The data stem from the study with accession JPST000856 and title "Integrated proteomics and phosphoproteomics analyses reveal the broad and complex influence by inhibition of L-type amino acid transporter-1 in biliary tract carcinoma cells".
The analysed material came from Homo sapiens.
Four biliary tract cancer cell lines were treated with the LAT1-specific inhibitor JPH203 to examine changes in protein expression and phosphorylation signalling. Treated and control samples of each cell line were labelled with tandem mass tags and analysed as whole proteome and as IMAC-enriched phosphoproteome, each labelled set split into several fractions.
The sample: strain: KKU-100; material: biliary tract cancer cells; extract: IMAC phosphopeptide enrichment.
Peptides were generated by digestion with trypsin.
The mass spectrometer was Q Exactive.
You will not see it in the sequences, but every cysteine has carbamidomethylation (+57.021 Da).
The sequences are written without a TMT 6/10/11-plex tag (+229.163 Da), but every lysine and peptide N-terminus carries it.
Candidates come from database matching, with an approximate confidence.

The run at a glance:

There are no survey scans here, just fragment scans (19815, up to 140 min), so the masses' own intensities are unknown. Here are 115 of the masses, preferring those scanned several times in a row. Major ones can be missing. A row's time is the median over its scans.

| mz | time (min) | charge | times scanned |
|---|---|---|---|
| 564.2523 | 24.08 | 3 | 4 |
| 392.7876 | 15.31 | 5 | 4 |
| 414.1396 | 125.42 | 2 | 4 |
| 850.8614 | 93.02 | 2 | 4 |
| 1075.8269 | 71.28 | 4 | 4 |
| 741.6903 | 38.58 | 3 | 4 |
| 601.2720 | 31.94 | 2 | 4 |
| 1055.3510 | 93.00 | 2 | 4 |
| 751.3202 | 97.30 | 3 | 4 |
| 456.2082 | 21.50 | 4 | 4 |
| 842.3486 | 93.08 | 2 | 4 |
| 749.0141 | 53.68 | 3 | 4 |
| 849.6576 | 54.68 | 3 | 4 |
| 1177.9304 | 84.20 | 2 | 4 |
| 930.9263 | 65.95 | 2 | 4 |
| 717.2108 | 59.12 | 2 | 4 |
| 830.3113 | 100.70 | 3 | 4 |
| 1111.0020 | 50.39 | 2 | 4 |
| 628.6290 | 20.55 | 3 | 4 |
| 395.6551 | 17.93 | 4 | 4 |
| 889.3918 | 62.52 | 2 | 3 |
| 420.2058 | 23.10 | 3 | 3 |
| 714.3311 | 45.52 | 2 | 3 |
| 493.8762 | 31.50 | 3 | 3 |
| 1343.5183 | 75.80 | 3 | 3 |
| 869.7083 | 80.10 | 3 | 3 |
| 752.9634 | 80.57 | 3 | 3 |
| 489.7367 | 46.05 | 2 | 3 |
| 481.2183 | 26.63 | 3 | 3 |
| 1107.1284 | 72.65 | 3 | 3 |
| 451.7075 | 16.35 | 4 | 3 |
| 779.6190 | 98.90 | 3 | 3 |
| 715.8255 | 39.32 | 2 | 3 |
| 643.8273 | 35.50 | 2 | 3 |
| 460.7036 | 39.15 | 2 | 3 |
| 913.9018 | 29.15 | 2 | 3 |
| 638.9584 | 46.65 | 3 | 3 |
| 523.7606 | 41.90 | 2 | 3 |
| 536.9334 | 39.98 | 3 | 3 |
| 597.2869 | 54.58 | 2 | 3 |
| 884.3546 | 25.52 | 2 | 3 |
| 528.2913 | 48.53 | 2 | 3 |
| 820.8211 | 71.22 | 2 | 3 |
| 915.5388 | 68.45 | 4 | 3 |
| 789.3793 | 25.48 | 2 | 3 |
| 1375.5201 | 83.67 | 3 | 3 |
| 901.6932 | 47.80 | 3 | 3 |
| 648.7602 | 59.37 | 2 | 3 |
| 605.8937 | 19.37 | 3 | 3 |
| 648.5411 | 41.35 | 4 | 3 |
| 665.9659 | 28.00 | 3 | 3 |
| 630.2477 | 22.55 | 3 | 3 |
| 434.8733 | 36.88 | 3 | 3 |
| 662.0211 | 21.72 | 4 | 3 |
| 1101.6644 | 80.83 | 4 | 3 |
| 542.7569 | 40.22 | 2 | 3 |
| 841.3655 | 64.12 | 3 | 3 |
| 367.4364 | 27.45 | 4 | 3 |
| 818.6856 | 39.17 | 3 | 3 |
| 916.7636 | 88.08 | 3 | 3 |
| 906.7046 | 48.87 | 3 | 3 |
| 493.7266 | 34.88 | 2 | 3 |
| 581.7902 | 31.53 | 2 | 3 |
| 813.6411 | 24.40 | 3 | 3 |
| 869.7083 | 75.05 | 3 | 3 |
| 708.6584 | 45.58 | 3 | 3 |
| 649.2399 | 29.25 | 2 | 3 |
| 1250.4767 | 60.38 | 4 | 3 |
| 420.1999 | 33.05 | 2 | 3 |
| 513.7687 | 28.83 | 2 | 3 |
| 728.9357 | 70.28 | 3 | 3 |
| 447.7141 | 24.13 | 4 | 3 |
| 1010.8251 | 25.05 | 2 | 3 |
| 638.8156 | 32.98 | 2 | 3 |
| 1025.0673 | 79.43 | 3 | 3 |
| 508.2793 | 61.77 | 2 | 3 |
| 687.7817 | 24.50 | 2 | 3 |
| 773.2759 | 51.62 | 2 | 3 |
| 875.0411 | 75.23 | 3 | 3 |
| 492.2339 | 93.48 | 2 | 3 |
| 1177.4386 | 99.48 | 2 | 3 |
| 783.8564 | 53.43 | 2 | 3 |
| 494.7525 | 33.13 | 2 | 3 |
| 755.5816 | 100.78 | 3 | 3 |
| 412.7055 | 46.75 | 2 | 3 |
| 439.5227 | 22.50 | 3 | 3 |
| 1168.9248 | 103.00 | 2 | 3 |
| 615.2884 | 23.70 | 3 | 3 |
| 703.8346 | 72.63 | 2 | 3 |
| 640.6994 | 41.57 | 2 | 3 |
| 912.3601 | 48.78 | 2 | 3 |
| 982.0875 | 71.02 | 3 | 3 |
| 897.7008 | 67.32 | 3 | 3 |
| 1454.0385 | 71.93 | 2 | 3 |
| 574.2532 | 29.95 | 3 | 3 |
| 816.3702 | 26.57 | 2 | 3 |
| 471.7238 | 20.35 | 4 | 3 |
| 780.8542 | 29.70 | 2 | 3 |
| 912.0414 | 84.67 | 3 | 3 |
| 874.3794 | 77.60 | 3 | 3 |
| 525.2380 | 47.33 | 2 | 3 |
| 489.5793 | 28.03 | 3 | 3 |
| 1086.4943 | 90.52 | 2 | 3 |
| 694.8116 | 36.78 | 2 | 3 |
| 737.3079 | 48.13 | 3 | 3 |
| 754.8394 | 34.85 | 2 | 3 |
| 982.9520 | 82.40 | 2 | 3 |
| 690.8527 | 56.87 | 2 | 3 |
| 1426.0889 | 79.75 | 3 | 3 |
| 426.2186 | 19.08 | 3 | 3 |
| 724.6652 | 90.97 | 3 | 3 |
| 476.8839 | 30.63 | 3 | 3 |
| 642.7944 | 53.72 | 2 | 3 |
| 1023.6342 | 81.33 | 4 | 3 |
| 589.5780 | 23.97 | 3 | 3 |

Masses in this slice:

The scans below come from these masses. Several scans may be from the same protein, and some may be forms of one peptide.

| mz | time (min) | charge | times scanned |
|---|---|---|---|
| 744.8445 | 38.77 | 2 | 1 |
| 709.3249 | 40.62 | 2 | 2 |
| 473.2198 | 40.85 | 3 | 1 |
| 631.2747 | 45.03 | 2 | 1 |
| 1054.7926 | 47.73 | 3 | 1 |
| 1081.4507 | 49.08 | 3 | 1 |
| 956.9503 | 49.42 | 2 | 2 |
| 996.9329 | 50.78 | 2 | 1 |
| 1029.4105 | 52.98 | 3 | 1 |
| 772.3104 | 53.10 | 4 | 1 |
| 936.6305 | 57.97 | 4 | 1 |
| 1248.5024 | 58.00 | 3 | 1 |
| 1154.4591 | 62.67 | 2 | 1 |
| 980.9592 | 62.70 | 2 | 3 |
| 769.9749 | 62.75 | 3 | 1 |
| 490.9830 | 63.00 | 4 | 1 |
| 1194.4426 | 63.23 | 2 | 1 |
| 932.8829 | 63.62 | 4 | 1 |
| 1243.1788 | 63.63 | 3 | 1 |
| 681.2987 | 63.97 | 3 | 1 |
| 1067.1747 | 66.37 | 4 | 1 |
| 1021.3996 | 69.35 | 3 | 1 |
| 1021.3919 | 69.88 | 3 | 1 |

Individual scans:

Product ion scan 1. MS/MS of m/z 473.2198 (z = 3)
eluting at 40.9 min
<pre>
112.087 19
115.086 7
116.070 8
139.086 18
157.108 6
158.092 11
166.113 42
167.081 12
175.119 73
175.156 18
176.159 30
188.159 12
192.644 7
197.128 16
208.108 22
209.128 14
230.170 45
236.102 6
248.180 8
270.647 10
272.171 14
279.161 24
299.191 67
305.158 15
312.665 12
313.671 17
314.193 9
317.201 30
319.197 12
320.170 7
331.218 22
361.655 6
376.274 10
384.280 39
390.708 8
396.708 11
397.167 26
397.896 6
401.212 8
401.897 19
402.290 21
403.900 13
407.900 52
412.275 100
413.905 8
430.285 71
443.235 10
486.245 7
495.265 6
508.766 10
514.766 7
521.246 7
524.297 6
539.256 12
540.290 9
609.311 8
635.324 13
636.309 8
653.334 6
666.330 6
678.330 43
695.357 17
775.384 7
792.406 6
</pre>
Peak labels: 175.119 y1, 331.218 y2, 166.113 y2++, 279.161 y4++, 317.201 b1, 430.285 b2, 157.108 y1-H2O, 158.092 y1-NH3, 314.193 y2-NH3, 443.235 y3-NH3, 540.290 y4-NH3, 270.647 y4-NH3++, 313.671 y5-H3PO4++, 397.167 y6-H3PO4++, 412.275 b2-H2O, 402.290 a2, 112.087 imm(R-NH3), 230.170 intact tag
Suggested sequence: SLPS(ph)S(ph)PERR
Est. probability: 0.95
Alternatives: -
From: Protein phosphatase 1 regulatory subunit 3D (PPP1R3D, O95685)

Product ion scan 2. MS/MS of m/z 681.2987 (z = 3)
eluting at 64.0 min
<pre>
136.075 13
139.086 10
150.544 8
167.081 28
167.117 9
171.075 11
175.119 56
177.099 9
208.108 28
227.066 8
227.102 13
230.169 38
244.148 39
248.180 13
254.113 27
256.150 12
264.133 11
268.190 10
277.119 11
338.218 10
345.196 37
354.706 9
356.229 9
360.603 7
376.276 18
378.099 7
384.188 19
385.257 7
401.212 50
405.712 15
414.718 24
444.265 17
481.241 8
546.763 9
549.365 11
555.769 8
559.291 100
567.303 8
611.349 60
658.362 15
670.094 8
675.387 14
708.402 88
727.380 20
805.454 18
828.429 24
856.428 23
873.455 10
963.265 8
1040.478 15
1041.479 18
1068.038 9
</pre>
Peak labels: 175.119 y1, 401.212 y3, 611.349 y5, 708.402 y6, 354.706 y6++, 805.454 y7, 345.196 b1, 444.265 b2, 559.291 b3, 658.362 b4, 384.188 y3-NH3, 727.380 b5-H3PO4, 856.428 b6-H3PO4, 227.102 internal PE, 230.169 intact tag
Suggested sequence: DVDVS(ph)EDS(ph)PPPLPER at M+1
Est. probability: 0.99
Alternatives: -
From: Tyrosine-protein phosphatase non-receptor type 12 (PTPN12, Q05209)

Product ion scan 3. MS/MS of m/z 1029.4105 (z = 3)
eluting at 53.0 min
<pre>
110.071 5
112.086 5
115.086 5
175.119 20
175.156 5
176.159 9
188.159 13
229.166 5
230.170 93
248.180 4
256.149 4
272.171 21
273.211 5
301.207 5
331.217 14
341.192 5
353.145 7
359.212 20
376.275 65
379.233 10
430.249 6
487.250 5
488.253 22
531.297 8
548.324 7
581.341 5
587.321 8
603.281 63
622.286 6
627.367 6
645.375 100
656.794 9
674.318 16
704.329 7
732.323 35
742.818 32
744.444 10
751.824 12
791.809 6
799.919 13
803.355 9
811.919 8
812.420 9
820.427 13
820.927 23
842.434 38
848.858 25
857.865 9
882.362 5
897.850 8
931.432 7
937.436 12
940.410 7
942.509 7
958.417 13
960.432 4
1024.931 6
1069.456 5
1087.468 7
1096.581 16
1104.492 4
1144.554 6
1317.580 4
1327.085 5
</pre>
Peak labels: 376.275 y1, 548.324 y3, 645.375 y4, 744.444 y5, 359.212 b1, 488.253 b2, 603.281 b3, 732.323 b4, 958.417 b6, 1087.468 b7, 622.286 b8++, 791.809 b11++, 531.297 y3-NH3, 627.367 y4-H2O, 942.509 y7-H3PO4, 1096.581 y9-H3PO4, 940.410 b6-H2O, 1069.456 b7-H2O, 656.794 b9-H3PO4++, 742.818 b11-H3PO4++, 897.850 b13-H3PO4++, 331.217 a1, 704.329 a4, 112.086 imm(R-NH3), 230.170 intact tag
Suggested sequence: EEDEPEERS(ph)GDET(ph)PGS(ph)EVPGDK
Est. probability: 0.98
Alternatives: -
From: Heterogeneous nuclear ribonucleoprotein U-like protein 2 (HNRNPUL2, Q1KMD3)

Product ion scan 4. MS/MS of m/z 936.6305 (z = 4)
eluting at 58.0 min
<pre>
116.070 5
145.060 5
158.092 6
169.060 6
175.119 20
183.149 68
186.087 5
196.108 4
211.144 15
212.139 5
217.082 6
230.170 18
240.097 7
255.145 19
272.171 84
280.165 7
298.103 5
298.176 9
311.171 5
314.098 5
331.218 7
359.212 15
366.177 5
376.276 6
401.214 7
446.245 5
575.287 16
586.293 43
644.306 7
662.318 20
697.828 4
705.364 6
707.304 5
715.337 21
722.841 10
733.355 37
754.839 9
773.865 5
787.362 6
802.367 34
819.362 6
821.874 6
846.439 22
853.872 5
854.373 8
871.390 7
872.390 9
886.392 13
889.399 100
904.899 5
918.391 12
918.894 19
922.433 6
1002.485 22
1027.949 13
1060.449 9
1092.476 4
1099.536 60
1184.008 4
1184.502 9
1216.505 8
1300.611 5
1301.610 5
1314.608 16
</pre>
Peak labels: 175.119 y1, 272.171 y2, 401.214 y3, 586.293 y5, 715.337 y6, 802.367 y7, 889.399 y8, 1002.485 y9, 1099.536 y10, 1300.611 y13, 359.212 b1, 446.245 b2, 575.287 b3, 662.318 b4, 733.355 b5, 846.439 b6, 754.839 b11++, 819.362 b12++, 158.092 y1-NH3, 255.145 y2-NH3, 871.390 y8-H2O, 644.306 b4-H2O, 853.872 b13-H3PO4++, 918.391 b14-H3PO4++, 331.218 a1, 705.364 a5, 145.060 internal GS, 183.149 internal PI-CO, 186.087 internal GQ, 211.144 internal PI, 217.082 internal SE, 280.165 internal SPI-H2O, 298.176 internal SPI, 230.170 intact tag, 854.373 b13-H3PO4++ 13C, 918.894 b14-H3PO4++ 13C, 1301.610 y13 13C
Suggested sequence: ESESALM(ox)EDRDES(ph)EVS(ph)DEGGSPISSEGQEPR
Est. probability: 0.65
Alternatives: ESESALM(ox)EDRDES(ph)EVSDEGGS(ph)PISSEGQEPR (0.35)
These differ only in where the modification sits.
From: Cyclin-G-associated kinase (GAK, O14976)

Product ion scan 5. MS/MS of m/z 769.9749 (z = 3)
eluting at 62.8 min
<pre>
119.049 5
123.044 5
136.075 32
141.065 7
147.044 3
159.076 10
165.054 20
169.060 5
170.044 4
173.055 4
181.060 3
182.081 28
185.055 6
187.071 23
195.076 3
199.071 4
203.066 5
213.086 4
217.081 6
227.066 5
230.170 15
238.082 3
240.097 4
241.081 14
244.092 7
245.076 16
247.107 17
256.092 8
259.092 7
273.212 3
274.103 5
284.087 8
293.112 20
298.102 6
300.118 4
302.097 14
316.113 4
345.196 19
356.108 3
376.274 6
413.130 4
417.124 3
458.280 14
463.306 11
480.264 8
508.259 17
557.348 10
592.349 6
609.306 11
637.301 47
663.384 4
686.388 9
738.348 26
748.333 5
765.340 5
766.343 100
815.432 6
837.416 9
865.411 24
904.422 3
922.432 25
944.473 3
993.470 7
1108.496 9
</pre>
Peak labels: 182.081 y1, 345.196 b1, 508.259 b2, 637.301 b3, 766.343 b4, 865.411 b5, 922.432 b6, 993.470 b7, 1108.496 b8, 293.112 y2-H2O, 748.333 b4-H2O, 904.422 b6-H2O, 480.264 a2, 609.306 a3, 738.348 a4, 837.416 a5, 141.065 internal SA-H2O, 159.076 internal SA, 173.055 internal DG, 185.055 internal DS-H2O, 187.071 internal AD, 203.066 internal DS, 217.081 internal ED-CO, 227.066 internal ED-H2O, 241.081 internal EE-H2O, 244.092 internal GAD, 245.076 internal ED, 256.092 internal ADS-H2O, 259.092 internal EE, 274.103 internal ADS, 284.087 internal DGE-H2O, 298.102 internal EGE-H2O, 302.097 internal DGE, 316.113 internal EGE, 417.124 internal DGED, 136.075 imm(Y), 230.170 intact tag
Suggested sequence: DYEEVGADSADGEDEGEEY
Est. probability: 0.99
Alternatives: -
From: Tubulin alpha-1C chain (TUBA1C, Q9BQE3)

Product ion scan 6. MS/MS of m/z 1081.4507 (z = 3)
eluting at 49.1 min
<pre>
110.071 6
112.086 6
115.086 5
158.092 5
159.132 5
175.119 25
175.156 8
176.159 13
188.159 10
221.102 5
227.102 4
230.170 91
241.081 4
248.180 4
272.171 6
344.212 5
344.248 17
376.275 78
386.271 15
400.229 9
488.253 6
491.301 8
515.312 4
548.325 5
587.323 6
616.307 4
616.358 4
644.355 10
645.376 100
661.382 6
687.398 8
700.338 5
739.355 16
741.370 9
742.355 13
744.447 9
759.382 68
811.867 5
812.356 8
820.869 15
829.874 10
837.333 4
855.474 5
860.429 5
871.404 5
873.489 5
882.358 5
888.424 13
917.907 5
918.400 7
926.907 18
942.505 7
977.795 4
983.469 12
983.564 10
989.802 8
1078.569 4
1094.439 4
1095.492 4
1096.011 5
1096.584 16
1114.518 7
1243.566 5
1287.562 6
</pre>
Relative to scan 3, the neutral mass is about 156.12 Da heavier. Shared peaks include scan 3's y1, y3, y4 and y5. Moved by the same mass, divided by the ion's charge: that scan's b4 to 888.424 (b5 here), b6 to 1114.518 (b7 here), b7 to 1243.566 (b8 here), b8++ to 700.338 (b9++ here).
Peak labels: 376.275 y1, 491.301 y2, 548.325 y3, 645.376 y4, 744.447 y5, 873.489 y6, 386.271 b1, 515.312 b2, 644.355 b3, 759.382 b4, 888.424 b5, 1114.518 b7, 1243.566 b8, 700.338 b9++, 855.474 y6-H2O, 942.505 y7-H3PO4, 1096.584 y9-H3PO4, 741.370 b4-H2O, 742.355 b4-NH3, 871.404 b5-NH3, 820.869 b12-H3PO4++, 616.358 a3, 860.429 a5, 227.102 internal EP, 112.086 imm(R-NH3), 230.170 intact tag
Suggested sequence: REEDEPEERS(ph)GDET(ph)PGS(ph)EVPGDK
Est. probability: 0.90
Alternatives: -
From: Heterogeneous nuclear ribonucleoprotein U-like protein 2 (HNRNPUL2, Q1KMD3)

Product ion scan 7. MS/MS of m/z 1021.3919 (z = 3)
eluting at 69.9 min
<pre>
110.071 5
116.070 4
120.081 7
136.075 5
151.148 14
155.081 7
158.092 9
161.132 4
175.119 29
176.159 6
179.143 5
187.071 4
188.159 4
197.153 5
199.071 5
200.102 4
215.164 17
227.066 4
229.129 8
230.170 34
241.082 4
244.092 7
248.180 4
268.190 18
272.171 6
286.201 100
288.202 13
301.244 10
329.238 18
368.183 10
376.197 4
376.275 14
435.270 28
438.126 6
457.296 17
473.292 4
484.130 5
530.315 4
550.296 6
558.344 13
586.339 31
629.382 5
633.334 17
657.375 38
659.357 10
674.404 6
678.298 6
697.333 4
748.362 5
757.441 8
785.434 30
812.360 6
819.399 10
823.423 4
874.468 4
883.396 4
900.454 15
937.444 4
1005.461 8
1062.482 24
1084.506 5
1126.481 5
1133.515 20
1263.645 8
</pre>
Peak labels: 175.119 y1, 288.202 y2, 435.270 y3, 550.296 y4, 697.333 y5, 812.360 y6, 883.396 y7, 1126.481 y10, 329.238 b1, 457.296 b2, 586.339 b3, 657.375 b4, 785.434 b5, 900.454 b6, 158.092 y1-NH3, 633.334 y5-CH4SO, 748.362 y6-CH4SO, 819.399 y7-CH4SO, 1005.461 y9-CH4SO, 1062.482 y10-CH4SO, 1133.515 y11-CH4SO, 1084.506 b8-H3PO4, 301.244 a1, 558.344 a3, 629.382 a4, 757.441 a5, 200.102 internal GAA, 244.092 internal EGG, 120.081 imm(F), 230.170 intact tag
Suggested sequence: VQEAQDS(ph)DSDS(ph)EGGAAGGEADM(ox)DFLR
Est. probability: 0.40
Alternatives: VQEAQDS(ph)DS(ph)DSEGGAAGGEADM(ox)DFLR (0.35); VQEAQDSDS(ph)DS(ph)EGGAAGGEADM(ox)DFLR (0.15)
These differ only in where the modification sits.
From: NAD-dependent protein deacetylase sirtuin-2 (SIRT2, Q8IXJ6)

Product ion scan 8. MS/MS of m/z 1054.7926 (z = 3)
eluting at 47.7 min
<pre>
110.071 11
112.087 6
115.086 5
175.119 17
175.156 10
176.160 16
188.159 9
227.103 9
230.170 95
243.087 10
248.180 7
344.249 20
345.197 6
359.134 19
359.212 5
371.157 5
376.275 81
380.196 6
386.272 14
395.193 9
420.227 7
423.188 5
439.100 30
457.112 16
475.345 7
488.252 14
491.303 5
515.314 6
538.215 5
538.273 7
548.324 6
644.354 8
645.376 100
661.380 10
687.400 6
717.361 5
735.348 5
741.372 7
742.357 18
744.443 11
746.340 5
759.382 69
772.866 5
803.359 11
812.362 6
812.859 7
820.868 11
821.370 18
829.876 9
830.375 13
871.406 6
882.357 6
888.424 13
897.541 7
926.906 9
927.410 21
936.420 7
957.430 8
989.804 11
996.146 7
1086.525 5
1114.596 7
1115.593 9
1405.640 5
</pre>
Relative to scan 6, the neutral mass is about 79.97 Da lighter. Recurring here: that scan's b3, b4, b5, y1, y2, y3, y4 and y5.
Peak labels: 376.275 y1, 491.303 y2, 548.324 y3, 645.376 y4, 744.443 y5, 1114.596 y9, 882.357 y14++, 386.272 b1, 515.314 b2, 644.354 b3, 759.382 b4, 380.196 b4++, 888.424 b5, 741.372 b4-H2O, 742.357 b4-NH3, 871.406 b5-NH3, 820.868 b12-H3PO4++, 227.103 internal EP, 371.157 internal PGSE, 112.087 imm(R-NH3), 230.170 intact tag, 821.370 b12-H3PO4++ 13C, 1115.593 y9 13C
Suggested sequence: REEDEPEERS(ph)GDET(ph)PGSEVPGDK
Est. probability: 0.85
Alternatives: REEDEPEERSGDET(ph)PGS(ph)EVPGDK (0.10)
These differ only in where the modification sits.
From: Heterogeneous nuclear ribonucleoprotein U-like protein 2 (HNRNPUL2, Q1KMD3)

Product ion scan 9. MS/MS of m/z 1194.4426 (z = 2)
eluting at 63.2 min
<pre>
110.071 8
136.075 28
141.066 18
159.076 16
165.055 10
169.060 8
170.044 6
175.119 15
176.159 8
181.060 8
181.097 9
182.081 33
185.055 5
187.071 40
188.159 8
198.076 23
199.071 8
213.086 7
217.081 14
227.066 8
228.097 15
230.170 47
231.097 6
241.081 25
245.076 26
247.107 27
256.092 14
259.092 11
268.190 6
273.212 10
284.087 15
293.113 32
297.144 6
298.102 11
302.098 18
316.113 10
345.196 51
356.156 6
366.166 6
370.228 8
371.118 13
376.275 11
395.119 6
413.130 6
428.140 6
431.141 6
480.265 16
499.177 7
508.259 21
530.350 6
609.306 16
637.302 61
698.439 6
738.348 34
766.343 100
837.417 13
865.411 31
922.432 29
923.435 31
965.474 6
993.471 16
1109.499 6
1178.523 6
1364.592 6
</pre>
Relative to scan 5, the neutral mass is about 79.97 Da heavier. Shared peaks include that scan's b1, b2, b3, b4, b5, b6, b7 and y1.
Peak labels: 182.081 y1, 345.196 b1, 508.259 b2, 637.302 b3, 766.343 b4, 865.411 b5, 922.432 b6, 993.471 b7, 293.113 y2-H2O, 480.265 a2, 609.306 a3, 738.348 a4, 837.417 a5, 965.474 a7, 284.087 internal DGE-H2O, 298.102 internal EGE-H2O, 302.098 internal DGE, 316.113 internal EGE, 431.141 internal GEDE, 136.075 imm(Y), 230.170 intact tag, 923.435 b6 13C
Suggested sequence: DYEEVGADS(ph)ADGEDEGEEY
Est. probability: 0.90
Alternatives: -
From: Tubulin alpha-1C chain (TUBA1C, Q9BQE3)

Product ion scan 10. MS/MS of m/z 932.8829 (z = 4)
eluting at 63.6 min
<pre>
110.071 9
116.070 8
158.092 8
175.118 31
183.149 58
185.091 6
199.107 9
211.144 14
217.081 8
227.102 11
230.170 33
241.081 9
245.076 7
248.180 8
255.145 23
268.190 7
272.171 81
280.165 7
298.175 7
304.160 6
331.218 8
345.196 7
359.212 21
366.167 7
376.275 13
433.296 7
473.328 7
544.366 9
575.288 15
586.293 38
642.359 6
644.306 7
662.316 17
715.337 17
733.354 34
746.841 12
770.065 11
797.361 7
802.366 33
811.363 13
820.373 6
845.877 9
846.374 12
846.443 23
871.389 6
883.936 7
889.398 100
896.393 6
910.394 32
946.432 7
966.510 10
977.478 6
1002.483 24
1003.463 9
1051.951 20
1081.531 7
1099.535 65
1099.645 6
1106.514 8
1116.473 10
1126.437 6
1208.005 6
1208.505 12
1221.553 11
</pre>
Peak labels: 175.118 y1, 272.171 y2, 586.293 y5, 715.337 y6, 802.366 y7, 889.398 y8, 1002.483 y9, 1099.535 y10, 359.212 b1, 575.288 b3, 662.316 b4, 733.354 b5, 846.443 b6, 977.478 b7, 1106.514 b8, 1221.553 b9, 746.841 b11++, 811.363 b12++, 158.092 y1-NH3, 255.145 y2-NH3, 871.389 y8-H2O, 1081.531 y10-H2O, 644.306 b4-H2O, 845.877 b13-H3PO4++, 910.394 b14-H3PO4++, 331.218 a1, 183.149 internal PI-CO, 199.107 internal EP-CO, 211.144 internal PI, 217.081 internal SE, 227.102 internal EP, 245.076 internal ED, 280.165 internal PIS-H2O, 298.175 internal PIS, 230.170 intact tag, 846.374 b13-H3PO4++ 13C
Suggested sequence: ESESALMEDRDES(ph)EVSDEGGS(ph)PISSEGQEPR at M+1
Est. probability: 0.85
Alternatives: ESESALMEDRDES(ph)EVS(ph)DEGGSPISSEGQEPR at M+1 (0.10)
These differ only in where the modification sits.
From: Cyclin-G-associated kinase (GAK, O14976)

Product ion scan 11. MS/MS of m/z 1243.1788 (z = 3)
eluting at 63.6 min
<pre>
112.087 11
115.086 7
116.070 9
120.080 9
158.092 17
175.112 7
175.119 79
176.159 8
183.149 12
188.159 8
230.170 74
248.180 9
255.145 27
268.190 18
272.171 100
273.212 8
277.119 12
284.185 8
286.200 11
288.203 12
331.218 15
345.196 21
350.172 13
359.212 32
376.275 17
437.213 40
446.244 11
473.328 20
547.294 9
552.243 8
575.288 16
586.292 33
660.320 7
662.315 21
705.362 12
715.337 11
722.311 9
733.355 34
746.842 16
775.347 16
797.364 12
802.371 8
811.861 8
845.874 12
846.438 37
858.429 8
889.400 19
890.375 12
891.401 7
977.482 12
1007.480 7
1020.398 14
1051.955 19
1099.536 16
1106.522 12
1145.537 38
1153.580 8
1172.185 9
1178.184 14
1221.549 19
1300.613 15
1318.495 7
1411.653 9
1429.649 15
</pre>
Peak labels: 175.119 y1, 272.171 y2, 586.292 y5, 715.337 y6, 802.371 y7, 889.400 y8, 1099.536 y10, 1300.613 y13, 1429.649 y14, 359.212 b1, 446.244 b2, 575.288 b3, 662.315 b4, 733.355 b5, 846.438 b6, 977.482 b7, 1106.522 b8, 1221.549 b9, 746.842 b11++, 158.092 y1-NH3, 255.145 y2-NH3, 1411.653 y14-H2O, 845.874 b13-H3PO4++, 331.218 a1, 547.294 a3, 705.362 a5, 112.087 imm(R-NH3), 230.170 intact tag
Suggested sequence: ESESALMEDRDES(ph)EVS(ph)DEGGSPISSEGQEPR
Est. probability: 0.98
Alternatives: -
From: Cyclin-G-associated kinase (GAK, O14976)

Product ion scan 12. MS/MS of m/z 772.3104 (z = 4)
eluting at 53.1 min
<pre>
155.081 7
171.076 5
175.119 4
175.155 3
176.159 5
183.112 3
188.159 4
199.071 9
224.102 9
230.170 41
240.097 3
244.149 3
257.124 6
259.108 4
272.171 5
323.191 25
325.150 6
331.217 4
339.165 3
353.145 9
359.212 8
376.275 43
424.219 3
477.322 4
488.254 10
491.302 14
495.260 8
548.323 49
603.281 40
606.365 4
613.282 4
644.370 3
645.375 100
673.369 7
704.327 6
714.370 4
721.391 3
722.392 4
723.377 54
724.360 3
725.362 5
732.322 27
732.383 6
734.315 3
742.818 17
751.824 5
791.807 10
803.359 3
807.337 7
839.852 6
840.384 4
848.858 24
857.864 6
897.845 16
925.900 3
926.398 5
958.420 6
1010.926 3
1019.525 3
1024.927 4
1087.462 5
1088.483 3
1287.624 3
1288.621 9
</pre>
Same neutral mass as scan 3, in a different charge state and at about the same time. Recurring here: that scan's b3, b4, b6, b7, b11++, y1, y3 and y4.
Peak labels: 376.275 y1, 491.302 y2, 548.323 y3, 645.375 y4, 323.191 y4++, 359.212 b1, 488.254 b2, 603.281 b3, 732.322 b4, 958.420 b6, 1087.462 b7, 791.807 b11++, 613.282 b8-H2O++, 742.818 b11-H3PO4++, 807.337 b12-H3PO4++, 897.845 b13-H3PO4++, 331.217 a1, 704.327 a4, 155.081 internal PG, 230.170 intact tag
Suggested sequence: EEDEPEERS(ph)GDET(ph)PGS(ph)EVPGDK
Est. probability: 0.95
Alternatives: -
From: Heterogeneous nuclear ribonucleoprotein U-like protein 2 (HNRNPUL2, Q1KMD3)

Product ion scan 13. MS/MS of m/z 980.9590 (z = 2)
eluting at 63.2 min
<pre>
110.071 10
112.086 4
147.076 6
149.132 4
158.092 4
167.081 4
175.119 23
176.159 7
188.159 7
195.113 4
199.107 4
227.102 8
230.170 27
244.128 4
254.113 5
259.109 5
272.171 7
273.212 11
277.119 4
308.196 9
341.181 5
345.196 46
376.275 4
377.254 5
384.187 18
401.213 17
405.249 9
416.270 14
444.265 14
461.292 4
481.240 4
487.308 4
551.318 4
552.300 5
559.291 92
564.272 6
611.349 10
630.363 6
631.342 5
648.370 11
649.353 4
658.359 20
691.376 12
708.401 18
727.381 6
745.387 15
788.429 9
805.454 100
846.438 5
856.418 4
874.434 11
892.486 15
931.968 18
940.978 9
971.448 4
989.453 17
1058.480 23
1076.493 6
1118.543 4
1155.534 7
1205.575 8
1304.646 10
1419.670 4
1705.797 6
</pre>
Peak labels: 175.119 y1, 401.213 y3, 611.349 y5, 708.401 y6, 805.454 y7, 345.196 b1, 444.265 b2, 559.291 b3, 658.359 b4, 745.387 b5, 874.434 b6, 989.453 b7, 158.092 y1-NH3, 384.187 y3-NH3, 691.376 y6-NH3, 788.429 y7-NH3, 1118.543 y10-H3PO4, 1205.575 y11-H3PO4, 1304.646 y12-H3PO4, 1419.670 y13-H3PO4, 727.381 b5-H2O, 856.418 b6-H2O, 971.448 b7-H2O, 1058.480 b8-H3PO4, 1155.534 b9-H3PO4, 416.270 a2, 630.363 a4, 846.438 a6, 931.968 parent-H3PO4++, 195.113 internal PP, 199.107 internal PE-CO, 227.102 internal PE, 308.196 internal PPL, 405.249 internal PPPL, 631.342 internal PPPLPE, 112.086 imm(R-NH3), 230.170 intact tag
Suggested sequence: DVDVSEDS(ph)PPPLPER
Est. probability: 0.98
Alternatives: -
From: Tyrosine-protein phosphatase non-receptor type 12 (PTPN12, Q05209)

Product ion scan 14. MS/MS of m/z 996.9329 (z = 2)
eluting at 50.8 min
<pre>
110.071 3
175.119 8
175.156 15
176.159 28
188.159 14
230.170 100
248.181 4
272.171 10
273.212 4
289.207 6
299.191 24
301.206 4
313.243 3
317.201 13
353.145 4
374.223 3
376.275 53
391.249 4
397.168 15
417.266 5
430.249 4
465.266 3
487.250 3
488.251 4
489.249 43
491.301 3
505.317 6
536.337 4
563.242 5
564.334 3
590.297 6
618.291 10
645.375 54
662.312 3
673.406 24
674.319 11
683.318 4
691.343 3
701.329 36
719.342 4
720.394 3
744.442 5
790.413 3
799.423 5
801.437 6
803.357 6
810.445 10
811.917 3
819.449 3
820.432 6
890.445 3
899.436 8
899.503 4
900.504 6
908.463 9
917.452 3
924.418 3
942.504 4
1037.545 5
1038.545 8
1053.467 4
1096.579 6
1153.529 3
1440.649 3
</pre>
Compared with scan 3, the neutral mass is about 1093.36 Da lighter. Shared peaks include scan 3's y1, y4 and y5.
Peak labels: 376.275 y1, 491.301 y2, 645.375 y4, 744.442 y5, 317.201 b1, 374.223 b2, 489.249 b3, 618.291 b4, 942.504 y7-H3PO4, 1096.579 y9-H3PO4, 701.329 b5-H3PO4, 289.207 a1, 590.297 a4, 230.170 intact tag
Suggested sequence: SGDET(ph)PGS(ph)EVPGDK
Est. probability: 0.99
Alternatives: -
From: Heterogeneous nuclear ribonucleoprotein U-like protein 2 (HNRNPUL2, Q1KMD3)

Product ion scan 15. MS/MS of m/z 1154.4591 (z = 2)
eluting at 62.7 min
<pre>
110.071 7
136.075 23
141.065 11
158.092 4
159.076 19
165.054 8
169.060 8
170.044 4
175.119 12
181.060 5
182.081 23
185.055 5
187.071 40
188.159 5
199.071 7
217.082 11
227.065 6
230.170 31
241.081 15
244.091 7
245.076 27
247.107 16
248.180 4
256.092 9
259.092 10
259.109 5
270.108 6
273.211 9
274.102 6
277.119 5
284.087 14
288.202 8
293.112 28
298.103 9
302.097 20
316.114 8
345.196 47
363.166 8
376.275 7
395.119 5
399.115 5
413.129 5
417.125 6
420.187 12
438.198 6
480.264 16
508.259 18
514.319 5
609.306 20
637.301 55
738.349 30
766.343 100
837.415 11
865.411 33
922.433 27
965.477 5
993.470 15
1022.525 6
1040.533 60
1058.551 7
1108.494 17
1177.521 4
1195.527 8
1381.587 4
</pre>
Same neutral mass as scan 5, at another charge and at about the same time. The peaks in common include that scan's b2, b3, b4, b5, b6, b7, b8 and y1.
Peak labels: 182.081 y1, 345.196 b1, 508.259 b2, 637.301 b3, 766.343 b4, 865.411 b5, 922.433 b6, 993.470 b7, 1108.494 b8, 1195.527 b9, 1381.587 b11, 293.112 y2-H2O, 1177.521 b9-H2O, 480.264 a2, 609.306 a3, 738.349 a4, 837.415 a5, 965.477 a7, 141.065 internal SA-H2O, 159.076 internal SA, 187.071 internal AD, 217.082 internal ED-CO, 227.065 internal ED-H2O, 241.081 internal EE-H2O, 244.091 internal GAD, 245.076 internal ED, 256.092 internal ADS-H2O, 259.092 internal EE, 274.102 internal ADS, 284.087 internal DGE-H2O, 298.103 internal EGE-H2O, 302.097 internal DGE, 316.114 internal EGE, 417.125 internal DGED, 136.075 imm(Y), 230.170 intact tag
Suggested sequence: DYEEVGADSADGEDEGEEY
Est. probability: 0.99
Alternatives: -
From: Tubulin alpha-1C chain (TUBA1C, Q9BQE3)

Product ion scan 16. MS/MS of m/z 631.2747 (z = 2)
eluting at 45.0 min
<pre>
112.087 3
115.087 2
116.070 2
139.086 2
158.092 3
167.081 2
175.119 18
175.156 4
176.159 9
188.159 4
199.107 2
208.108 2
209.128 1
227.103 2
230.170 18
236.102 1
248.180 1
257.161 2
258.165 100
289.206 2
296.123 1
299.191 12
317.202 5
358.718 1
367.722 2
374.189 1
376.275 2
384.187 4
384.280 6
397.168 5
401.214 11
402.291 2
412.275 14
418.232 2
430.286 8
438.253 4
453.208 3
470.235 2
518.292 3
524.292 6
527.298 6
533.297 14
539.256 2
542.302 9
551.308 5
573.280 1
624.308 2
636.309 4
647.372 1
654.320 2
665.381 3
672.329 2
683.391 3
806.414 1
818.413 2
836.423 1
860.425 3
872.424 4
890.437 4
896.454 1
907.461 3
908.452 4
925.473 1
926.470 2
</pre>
Peak labels: 175.119 y1, 401.214 y3, 397.168 b1, 158.092 y1-NH3, 384.187 y3-NH3, 470.235 y4-H3PO4, 654.320 y6-H3PO4, 412.275 b2-H3PO4, 860.425 b6-H3PO4, 112.087 imm(R-NH3), 230.170 intact tag
Suggested sequence: S(ph)LPSS(ph)PER
Est. probability: 0.90
Alternatives: SLPS(ph)S(ph)PER (0.05)
These differ only in where the modification sits.
From: Protein phosphatase 1 regulatory subunit 3D (PPP1R3D, O95685)

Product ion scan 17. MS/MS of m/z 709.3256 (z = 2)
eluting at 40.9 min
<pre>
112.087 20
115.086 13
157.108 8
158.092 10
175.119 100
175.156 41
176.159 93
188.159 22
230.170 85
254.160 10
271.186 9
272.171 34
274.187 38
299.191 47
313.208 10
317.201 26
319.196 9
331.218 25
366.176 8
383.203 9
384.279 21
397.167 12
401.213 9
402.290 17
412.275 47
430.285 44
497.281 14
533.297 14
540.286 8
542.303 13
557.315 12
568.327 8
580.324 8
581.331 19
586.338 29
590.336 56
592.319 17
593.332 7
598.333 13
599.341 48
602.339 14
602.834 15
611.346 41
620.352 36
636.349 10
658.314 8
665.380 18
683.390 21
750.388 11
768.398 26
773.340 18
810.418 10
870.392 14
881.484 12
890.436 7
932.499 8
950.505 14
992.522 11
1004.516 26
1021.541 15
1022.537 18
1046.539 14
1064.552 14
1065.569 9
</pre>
Peak labels: 175.119 y1, 331.218 y2, 557.315 y4, 397.167 b1, 157.108 y1-H2O, 158.092 y1-NH3, 313.208 y2-H2O, 540.286 y4-NH3, 810.418 y7-H3PO4, 412.275 b2-H3PO4, 112.087 imm(R-NH3), 230.170 intact tag
Suggested sequence: S(ph)LPSS(ph)PERR
Est. probability: 0.45
Alternatives: S(ph)LPS(ph)SPERR (0.30); SLPS(ph)S(ph)PERR (0.20)
These differ only in where the modification sits.
From: Protein phosphatase 1 regulatory subunit 3D (PPP1R3D, O95685)

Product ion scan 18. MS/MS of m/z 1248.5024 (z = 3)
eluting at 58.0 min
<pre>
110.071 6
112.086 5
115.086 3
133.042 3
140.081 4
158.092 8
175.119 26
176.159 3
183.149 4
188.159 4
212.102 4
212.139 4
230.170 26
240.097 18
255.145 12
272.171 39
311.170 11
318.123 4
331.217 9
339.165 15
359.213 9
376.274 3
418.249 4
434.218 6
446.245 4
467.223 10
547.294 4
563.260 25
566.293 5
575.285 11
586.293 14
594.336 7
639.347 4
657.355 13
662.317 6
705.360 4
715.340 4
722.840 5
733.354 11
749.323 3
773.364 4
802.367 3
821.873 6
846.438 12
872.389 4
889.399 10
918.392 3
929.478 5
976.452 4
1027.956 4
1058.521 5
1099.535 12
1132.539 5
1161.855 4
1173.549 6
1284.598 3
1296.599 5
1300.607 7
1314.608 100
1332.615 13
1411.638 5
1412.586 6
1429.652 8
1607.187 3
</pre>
Relative to scan 11, this peptide measures about 15.97 Da heavier. Shared peaks include scan 11's y2, y5, y6, y7, y8, y10, y13 and y14.
Peak labels: 175.119 y1, 272.171 y2, 586.293 y5, 715.340 y6, 802.367 y7, 889.399 y8, 1099.535 y10, 1300.607 y13, 1429.652 y14, 359.213 b1, 446.245 b2, 575.285 b3, 662.317 b4, 733.354 b5, 846.438 b6, 158.092 y1-NH3, 255.145 y2-NH3, 1411.638 y14-H2O, 929.478 b7-CH4SO, 1058.521 b8-CH4SO, 1173.549 b9-CH4SO, 918.392 b14-H3PO4++, 331.217 a1, 418.249 a2, 547.294 a3, 705.360 a5, 112.086 imm(R-NH3), 230.170 intact tag
Suggested sequence: ESESALM(ox)EDRDES(ph)EVS(ph)DEGGSPISSEGQEPR
Est. probability: 0.90
Alternatives: ESESALM(ox)EDRDES(ph)EVSDEGGS(ph)PISSEGQEPR (0.05)
These differ only in where the modification sits.
From: Cyclin-G-associated kinase (GAK, O14976)

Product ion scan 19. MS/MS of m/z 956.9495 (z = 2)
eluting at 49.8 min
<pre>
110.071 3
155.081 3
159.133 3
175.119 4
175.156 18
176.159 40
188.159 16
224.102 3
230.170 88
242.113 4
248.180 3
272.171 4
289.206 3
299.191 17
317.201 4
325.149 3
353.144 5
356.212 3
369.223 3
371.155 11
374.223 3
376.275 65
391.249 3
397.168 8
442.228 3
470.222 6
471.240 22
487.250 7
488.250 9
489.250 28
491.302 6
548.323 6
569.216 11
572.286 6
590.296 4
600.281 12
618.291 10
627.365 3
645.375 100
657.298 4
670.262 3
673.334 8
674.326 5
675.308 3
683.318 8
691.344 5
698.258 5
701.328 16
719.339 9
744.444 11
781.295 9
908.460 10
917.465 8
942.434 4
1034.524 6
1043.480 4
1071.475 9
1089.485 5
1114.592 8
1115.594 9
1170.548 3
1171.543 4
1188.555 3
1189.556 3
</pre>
Against scan 14, the neutral mass is about 79.97 Da lighter. Recurring here: that scan's y1, y2, y4 and y5.
Peak labels: 376.275 y1, 491.302 y2, 548.323 y3, 645.375 y4, 744.444 y5, 1114.592 y9, 397.168 b1, 569.216 b3, 698.258 b4, 627.365 y4-H2O, 356.212 b2-H3PO4, 471.240 b3-H3PO4, 600.281 b4-H3PO4, 701.328 b5-H3PO4, 781.295 b5-H2O, 942.434 b8-H3PO4, 1071.475 b9-H3PO4, 1170.548 b10-H3PO4, 670.262 a4, 155.081 internal PG, 224.102 internal PGS-H2O, 242.113 internal PGS, 371.155 internal PGSE, 470.222 internal PGSEV, 230.170 intact tag, 1115.594 y9 13C, 1171.543 b10-H3PO4 13C
Suggested sequence: S(ph)GDETPGSEVPGDK
Est. probability: 0.95
Alternatives: SGDET(ph)PGSEVPGDK (0.05)
These differ only in where the modification sits.
From: Heterogeneous nuclear ribonucleoprotein U-like protein 2 (HNRNPUL2, Q1KMD3)

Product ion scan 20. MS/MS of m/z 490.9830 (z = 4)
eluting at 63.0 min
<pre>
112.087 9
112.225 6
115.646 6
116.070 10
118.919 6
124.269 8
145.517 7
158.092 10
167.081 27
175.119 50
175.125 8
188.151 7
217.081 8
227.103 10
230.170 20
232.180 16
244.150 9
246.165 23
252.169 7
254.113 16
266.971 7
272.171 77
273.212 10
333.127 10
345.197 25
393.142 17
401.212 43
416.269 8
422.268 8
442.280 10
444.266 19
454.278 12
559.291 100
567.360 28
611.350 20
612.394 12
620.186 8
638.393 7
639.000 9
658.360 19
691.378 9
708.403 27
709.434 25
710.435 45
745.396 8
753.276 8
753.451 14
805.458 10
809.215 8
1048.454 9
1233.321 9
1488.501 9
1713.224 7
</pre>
Same neutral mass as scan 13, at another charge and at about the same time. Shared peaks include that scan's b3, b4, b5, y1, y3, y5, y6 and y7.
Peak labels: 175.119 y1, 401.212 y3, 611.350 y5, 708.403 y6, 805.458 y7, 345.197 b1, 444.266 b2, 559.291 b3, 658.360 b4, 745.396 b5, 158.092 y1-NH3, 691.378 y6-NH3, 416.269 a2, 112.087 imm(R-NH3), 230.170 intact tag
Suggested sequence: DVDVSEDS(ph)PPPLPER
Est. probability: 0.95
Alternatives: -
From: Tyrosine-protein phosphatase non-receptor type 12 (PTPN12, Q05209)

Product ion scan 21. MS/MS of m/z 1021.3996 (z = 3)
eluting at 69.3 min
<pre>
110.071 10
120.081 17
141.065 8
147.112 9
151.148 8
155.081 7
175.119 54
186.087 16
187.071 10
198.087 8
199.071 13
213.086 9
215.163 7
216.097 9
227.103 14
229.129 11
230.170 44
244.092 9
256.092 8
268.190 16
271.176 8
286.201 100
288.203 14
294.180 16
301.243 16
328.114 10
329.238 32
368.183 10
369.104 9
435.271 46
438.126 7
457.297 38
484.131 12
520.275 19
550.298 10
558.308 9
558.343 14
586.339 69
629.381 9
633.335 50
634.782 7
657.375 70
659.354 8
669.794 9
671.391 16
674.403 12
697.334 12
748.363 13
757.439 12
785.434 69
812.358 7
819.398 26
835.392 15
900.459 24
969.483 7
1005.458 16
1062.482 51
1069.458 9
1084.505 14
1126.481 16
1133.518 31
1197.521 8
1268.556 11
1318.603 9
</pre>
Peak labels: 175.119 y1, 288.203 y2, 435.271 y3, 550.298 y4, 697.334 y5, 812.358 y6, 1069.458 y9, 1126.481 y10, 1197.521 y11, 1268.556 y12, 634.782 y12++, 329.238 b1, 457.297 b2, 586.339 b3, 657.375 b4, 785.434 b5, 900.459 b6, 271.176 y2-NH3, 633.335 y5-CH4SO, 748.363 y6-CH4SO, 819.398 y7-CH4SO, 1005.458 y9-CH4SO, 1062.482 y10-CH4SO, 1133.518 y11-CH4SO, 1318.603 y14-CH4SO, 969.483 b7-H3PO4, 1084.505 b8-H3PO4, 301.243 a1, 558.343 a3, 629.381 a4, 757.439 a5, 186.087 internal GGA, 187.071 internal EG, 216.097 internal QD-CO, 244.092 internal QD, 120.081 imm(F), 230.170 intact tag
Suggested sequence: VQEAQDS(ph)DSDS(ph)EGGAAGGEADM(ox)DFLR
Est. probability: 0.50
Alternatives: VQEAQDS(ph)DS(ph)DSEGGAAGGEADM(ox)DFLR (0.35); VQEAQDSDS(ph)DS(ph)EGGAAGGEADM(ox)DFLR (0.10)
These differ only in where the modification sits.
From: NAD-dependent protein deacetylase sirtuin-2 (SIRT2, Q8IXJ6)

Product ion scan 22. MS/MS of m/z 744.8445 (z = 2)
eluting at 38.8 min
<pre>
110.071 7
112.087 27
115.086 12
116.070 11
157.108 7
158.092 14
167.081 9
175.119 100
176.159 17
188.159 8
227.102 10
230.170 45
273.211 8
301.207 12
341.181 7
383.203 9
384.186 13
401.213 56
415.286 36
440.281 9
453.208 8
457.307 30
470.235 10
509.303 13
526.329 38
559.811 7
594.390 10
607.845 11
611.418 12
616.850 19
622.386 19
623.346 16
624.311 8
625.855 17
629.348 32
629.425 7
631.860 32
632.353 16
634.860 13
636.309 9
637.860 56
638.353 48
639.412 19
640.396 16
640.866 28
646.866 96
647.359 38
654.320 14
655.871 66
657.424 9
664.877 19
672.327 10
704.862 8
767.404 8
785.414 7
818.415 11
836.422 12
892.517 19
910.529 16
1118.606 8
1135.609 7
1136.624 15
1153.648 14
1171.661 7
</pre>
Against scan 16, this peptide measures about 227.14 Da heavier. Recurring here: scan 16's y1 and y3. Moved by the same mass: scan 16's b1 to 624.311 (b3 here).
Peak labels: 175.119 y1, 401.213 y3, 301.207 b1, 457.307 b2, 624.311 b3, 157.108 y1-H2O, 158.092 y1-NH3, 383.203 y3-H2O, 384.186 y3-NH3, 470.235 y4-H3PO4, 654.320 y6-H3PO4, 767.404 y7-H3PO4, 440.281 b2-NH3, 526.329 b3-H3PO4, 639.412 b4-H3PO4, 273.211 a1, 112.087 imm(R-NH3), 230.170 intact tag
Suggested sequence: ARS(ph)LPSS(ph)PER
Est. probability: 0.95
Alternatives: -
From: Protein phosphatase 1 regulatory subunit 3D (PPP1R3D, O95685)

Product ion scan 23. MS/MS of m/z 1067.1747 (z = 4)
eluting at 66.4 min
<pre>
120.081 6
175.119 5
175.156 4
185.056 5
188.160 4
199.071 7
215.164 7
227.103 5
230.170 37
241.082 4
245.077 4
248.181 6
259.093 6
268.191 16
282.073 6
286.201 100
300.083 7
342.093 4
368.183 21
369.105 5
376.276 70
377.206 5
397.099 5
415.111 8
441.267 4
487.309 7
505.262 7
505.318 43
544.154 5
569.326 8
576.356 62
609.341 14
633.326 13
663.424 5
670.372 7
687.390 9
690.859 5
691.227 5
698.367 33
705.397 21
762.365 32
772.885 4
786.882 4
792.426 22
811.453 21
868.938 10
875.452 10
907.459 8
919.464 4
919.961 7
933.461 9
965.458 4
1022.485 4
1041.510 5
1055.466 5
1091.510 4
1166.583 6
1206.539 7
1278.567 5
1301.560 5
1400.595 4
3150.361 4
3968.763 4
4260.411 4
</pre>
Peak labels: 376.276 y1, 505.318 y2, 576.356 y3, 705.397 y4, 792.426 y5, 907.459 y6, 1022.485 y7, 377.206 b1, 505.262 b3, 633.326 b4, 762.365 b5, 875.452 b6, 786.882 b12++, 965.458 b15++, 487.309 y2-H2O, 687.390 y4-H2O, 1091.510 y8-H3PO4, 1206.539 y9-H3PO4, 441.267 b3-CH4SO, 569.326 b4-CH4SO, 698.367 b5-CH4SO, 811.453 b6-CH4SO, 1166.583 b9-CH4SO, 227.103 internal PE, 241.082 internal EE-H2O, 245.077 internal ED, 259.093 internal EE, 120.081 imm(F), 230.170 intact tag
Suggested sequence: M(ox)AGQEIPEEGREVEEFS(ph)EDDDEDDS(ph)DDSEAEK
Est. probability: 0.99
Alternatives: -
From: WW domain-binding protein 11 (WBP11, Q9Y2W2)

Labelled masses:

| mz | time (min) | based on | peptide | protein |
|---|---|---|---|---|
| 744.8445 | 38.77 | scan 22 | ARS(ph)LPSS(ph)PER | PPP1R3D |
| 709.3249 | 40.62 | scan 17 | S(ph)LPSS(ph)PERR (site uncertain) | PPP1R3D |
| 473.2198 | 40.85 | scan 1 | SLPS(ph)S(ph)PERR | PPP1R3D |
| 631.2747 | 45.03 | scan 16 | S(ph)LPSS(ph)PER (site uncertain) | PPP1R3D |
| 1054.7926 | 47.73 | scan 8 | REEDEPEERS(ph)GDET(ph)PGSEVPGDK (site uncertain) | HNRNPUL2 |
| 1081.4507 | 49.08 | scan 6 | REEDEPEERS(ph)GDET(ph)PGS(ph)EVPGDK | HNRNPUL2 |
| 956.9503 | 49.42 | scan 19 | S(ph)GDETPGSEVPGDK (site uncertain) | HNRNPUL2 |
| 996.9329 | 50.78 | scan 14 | SGDET(ph)PGS(ph)EVPGDK | HNRNPUL2 |
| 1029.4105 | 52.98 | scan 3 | EEDEPEERS(ph)GDET(ph)PGS(ph)EVPGDK | HNRNPUL2 |
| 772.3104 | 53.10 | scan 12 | EEDEPEERS(ph)GDET(ph)PGS(ph)EVPGDK | HNRNPUL2 |
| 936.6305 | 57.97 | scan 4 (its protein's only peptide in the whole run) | ESESALM(ox)EDRDES(ph)EVS(ph)DEGGSPISSEGQEPR (site uncertain) | GAK (rests on one peptide) |
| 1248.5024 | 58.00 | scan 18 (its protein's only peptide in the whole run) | ESESALM(ox)EDRDES(ph)EVS(ph)DEGGSPISSEGQEPR (site uncertain) | GAK (rests on one peptide) |
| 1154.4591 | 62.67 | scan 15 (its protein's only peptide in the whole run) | DYEEVGADSADGEDEGEEY | TUBA1C (rests on one peptide) |
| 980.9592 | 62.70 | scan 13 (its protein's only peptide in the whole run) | DVDVSEDS(ph)PPPLPER | PTPN12 (rests on one peptide) |
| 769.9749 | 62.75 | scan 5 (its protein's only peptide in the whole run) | DYEEVGADSADGEDEGEEY | TUBA1C (rests on one peptide) |
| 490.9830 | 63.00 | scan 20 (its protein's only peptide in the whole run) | DVDVSEDS(ph)PPPLPER | PTPN12 (rests on one peptide) |
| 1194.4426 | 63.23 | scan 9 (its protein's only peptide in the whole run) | DYEEVGADS(ph)ADGEDEGEEY | TUBA1C (rests on one peptide) |
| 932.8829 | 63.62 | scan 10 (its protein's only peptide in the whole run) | ESESALMEDRDES(ph)EVSDEGGS(ph)PISSEGQEPR at M+1 (site uncertain) | GAK (rests on one peptide) |
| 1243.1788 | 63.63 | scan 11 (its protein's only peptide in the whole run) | ESESALMEDRDES(ph)EVS(ph)DEGGSPISSEGQEPR | GAK (rests on one peptide) |
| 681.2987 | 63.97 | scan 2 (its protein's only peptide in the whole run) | DVDVS(ph)EDS(ph)PPPLPER at M+1 | PTPN12 (rests on one peptide) |
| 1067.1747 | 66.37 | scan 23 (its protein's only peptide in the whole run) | M(ox)AGQEIPEEGREVEEFS(ph)EDDDEDDS(ph)DDSEAEK | WBP11 (rests on one peptide) |
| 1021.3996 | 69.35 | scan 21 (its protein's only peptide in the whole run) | VQEAQDS(ph)DSDS(ph)EGGAAGGEADM(ox)DFLR (site uncertain) | SIRT2 (rests on one peptide) |
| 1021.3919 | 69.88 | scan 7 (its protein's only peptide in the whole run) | VQEAQDS(ph)DSDS(ph)EGGAAGGEADM(ox)DFLR (site uncertain) | SIRT2 (rests on one peptide) |

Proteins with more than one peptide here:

- Scans 1, 16, 17 and 22: 3 peptides of Protein phosphatase 1 regulatory subunit 3D (PPP1R3D, O95685). These scans cover residues 72-82 of its 299 residues.
- Scans 3, 6, 8, 12, 14 and 19: 3 peptides of Heterogeneous nuclear ribonucleoprotein U-like protein 2 (HNRNPUL2, Q1KMD3). These scans cover residues 152-174 of its 747 residues.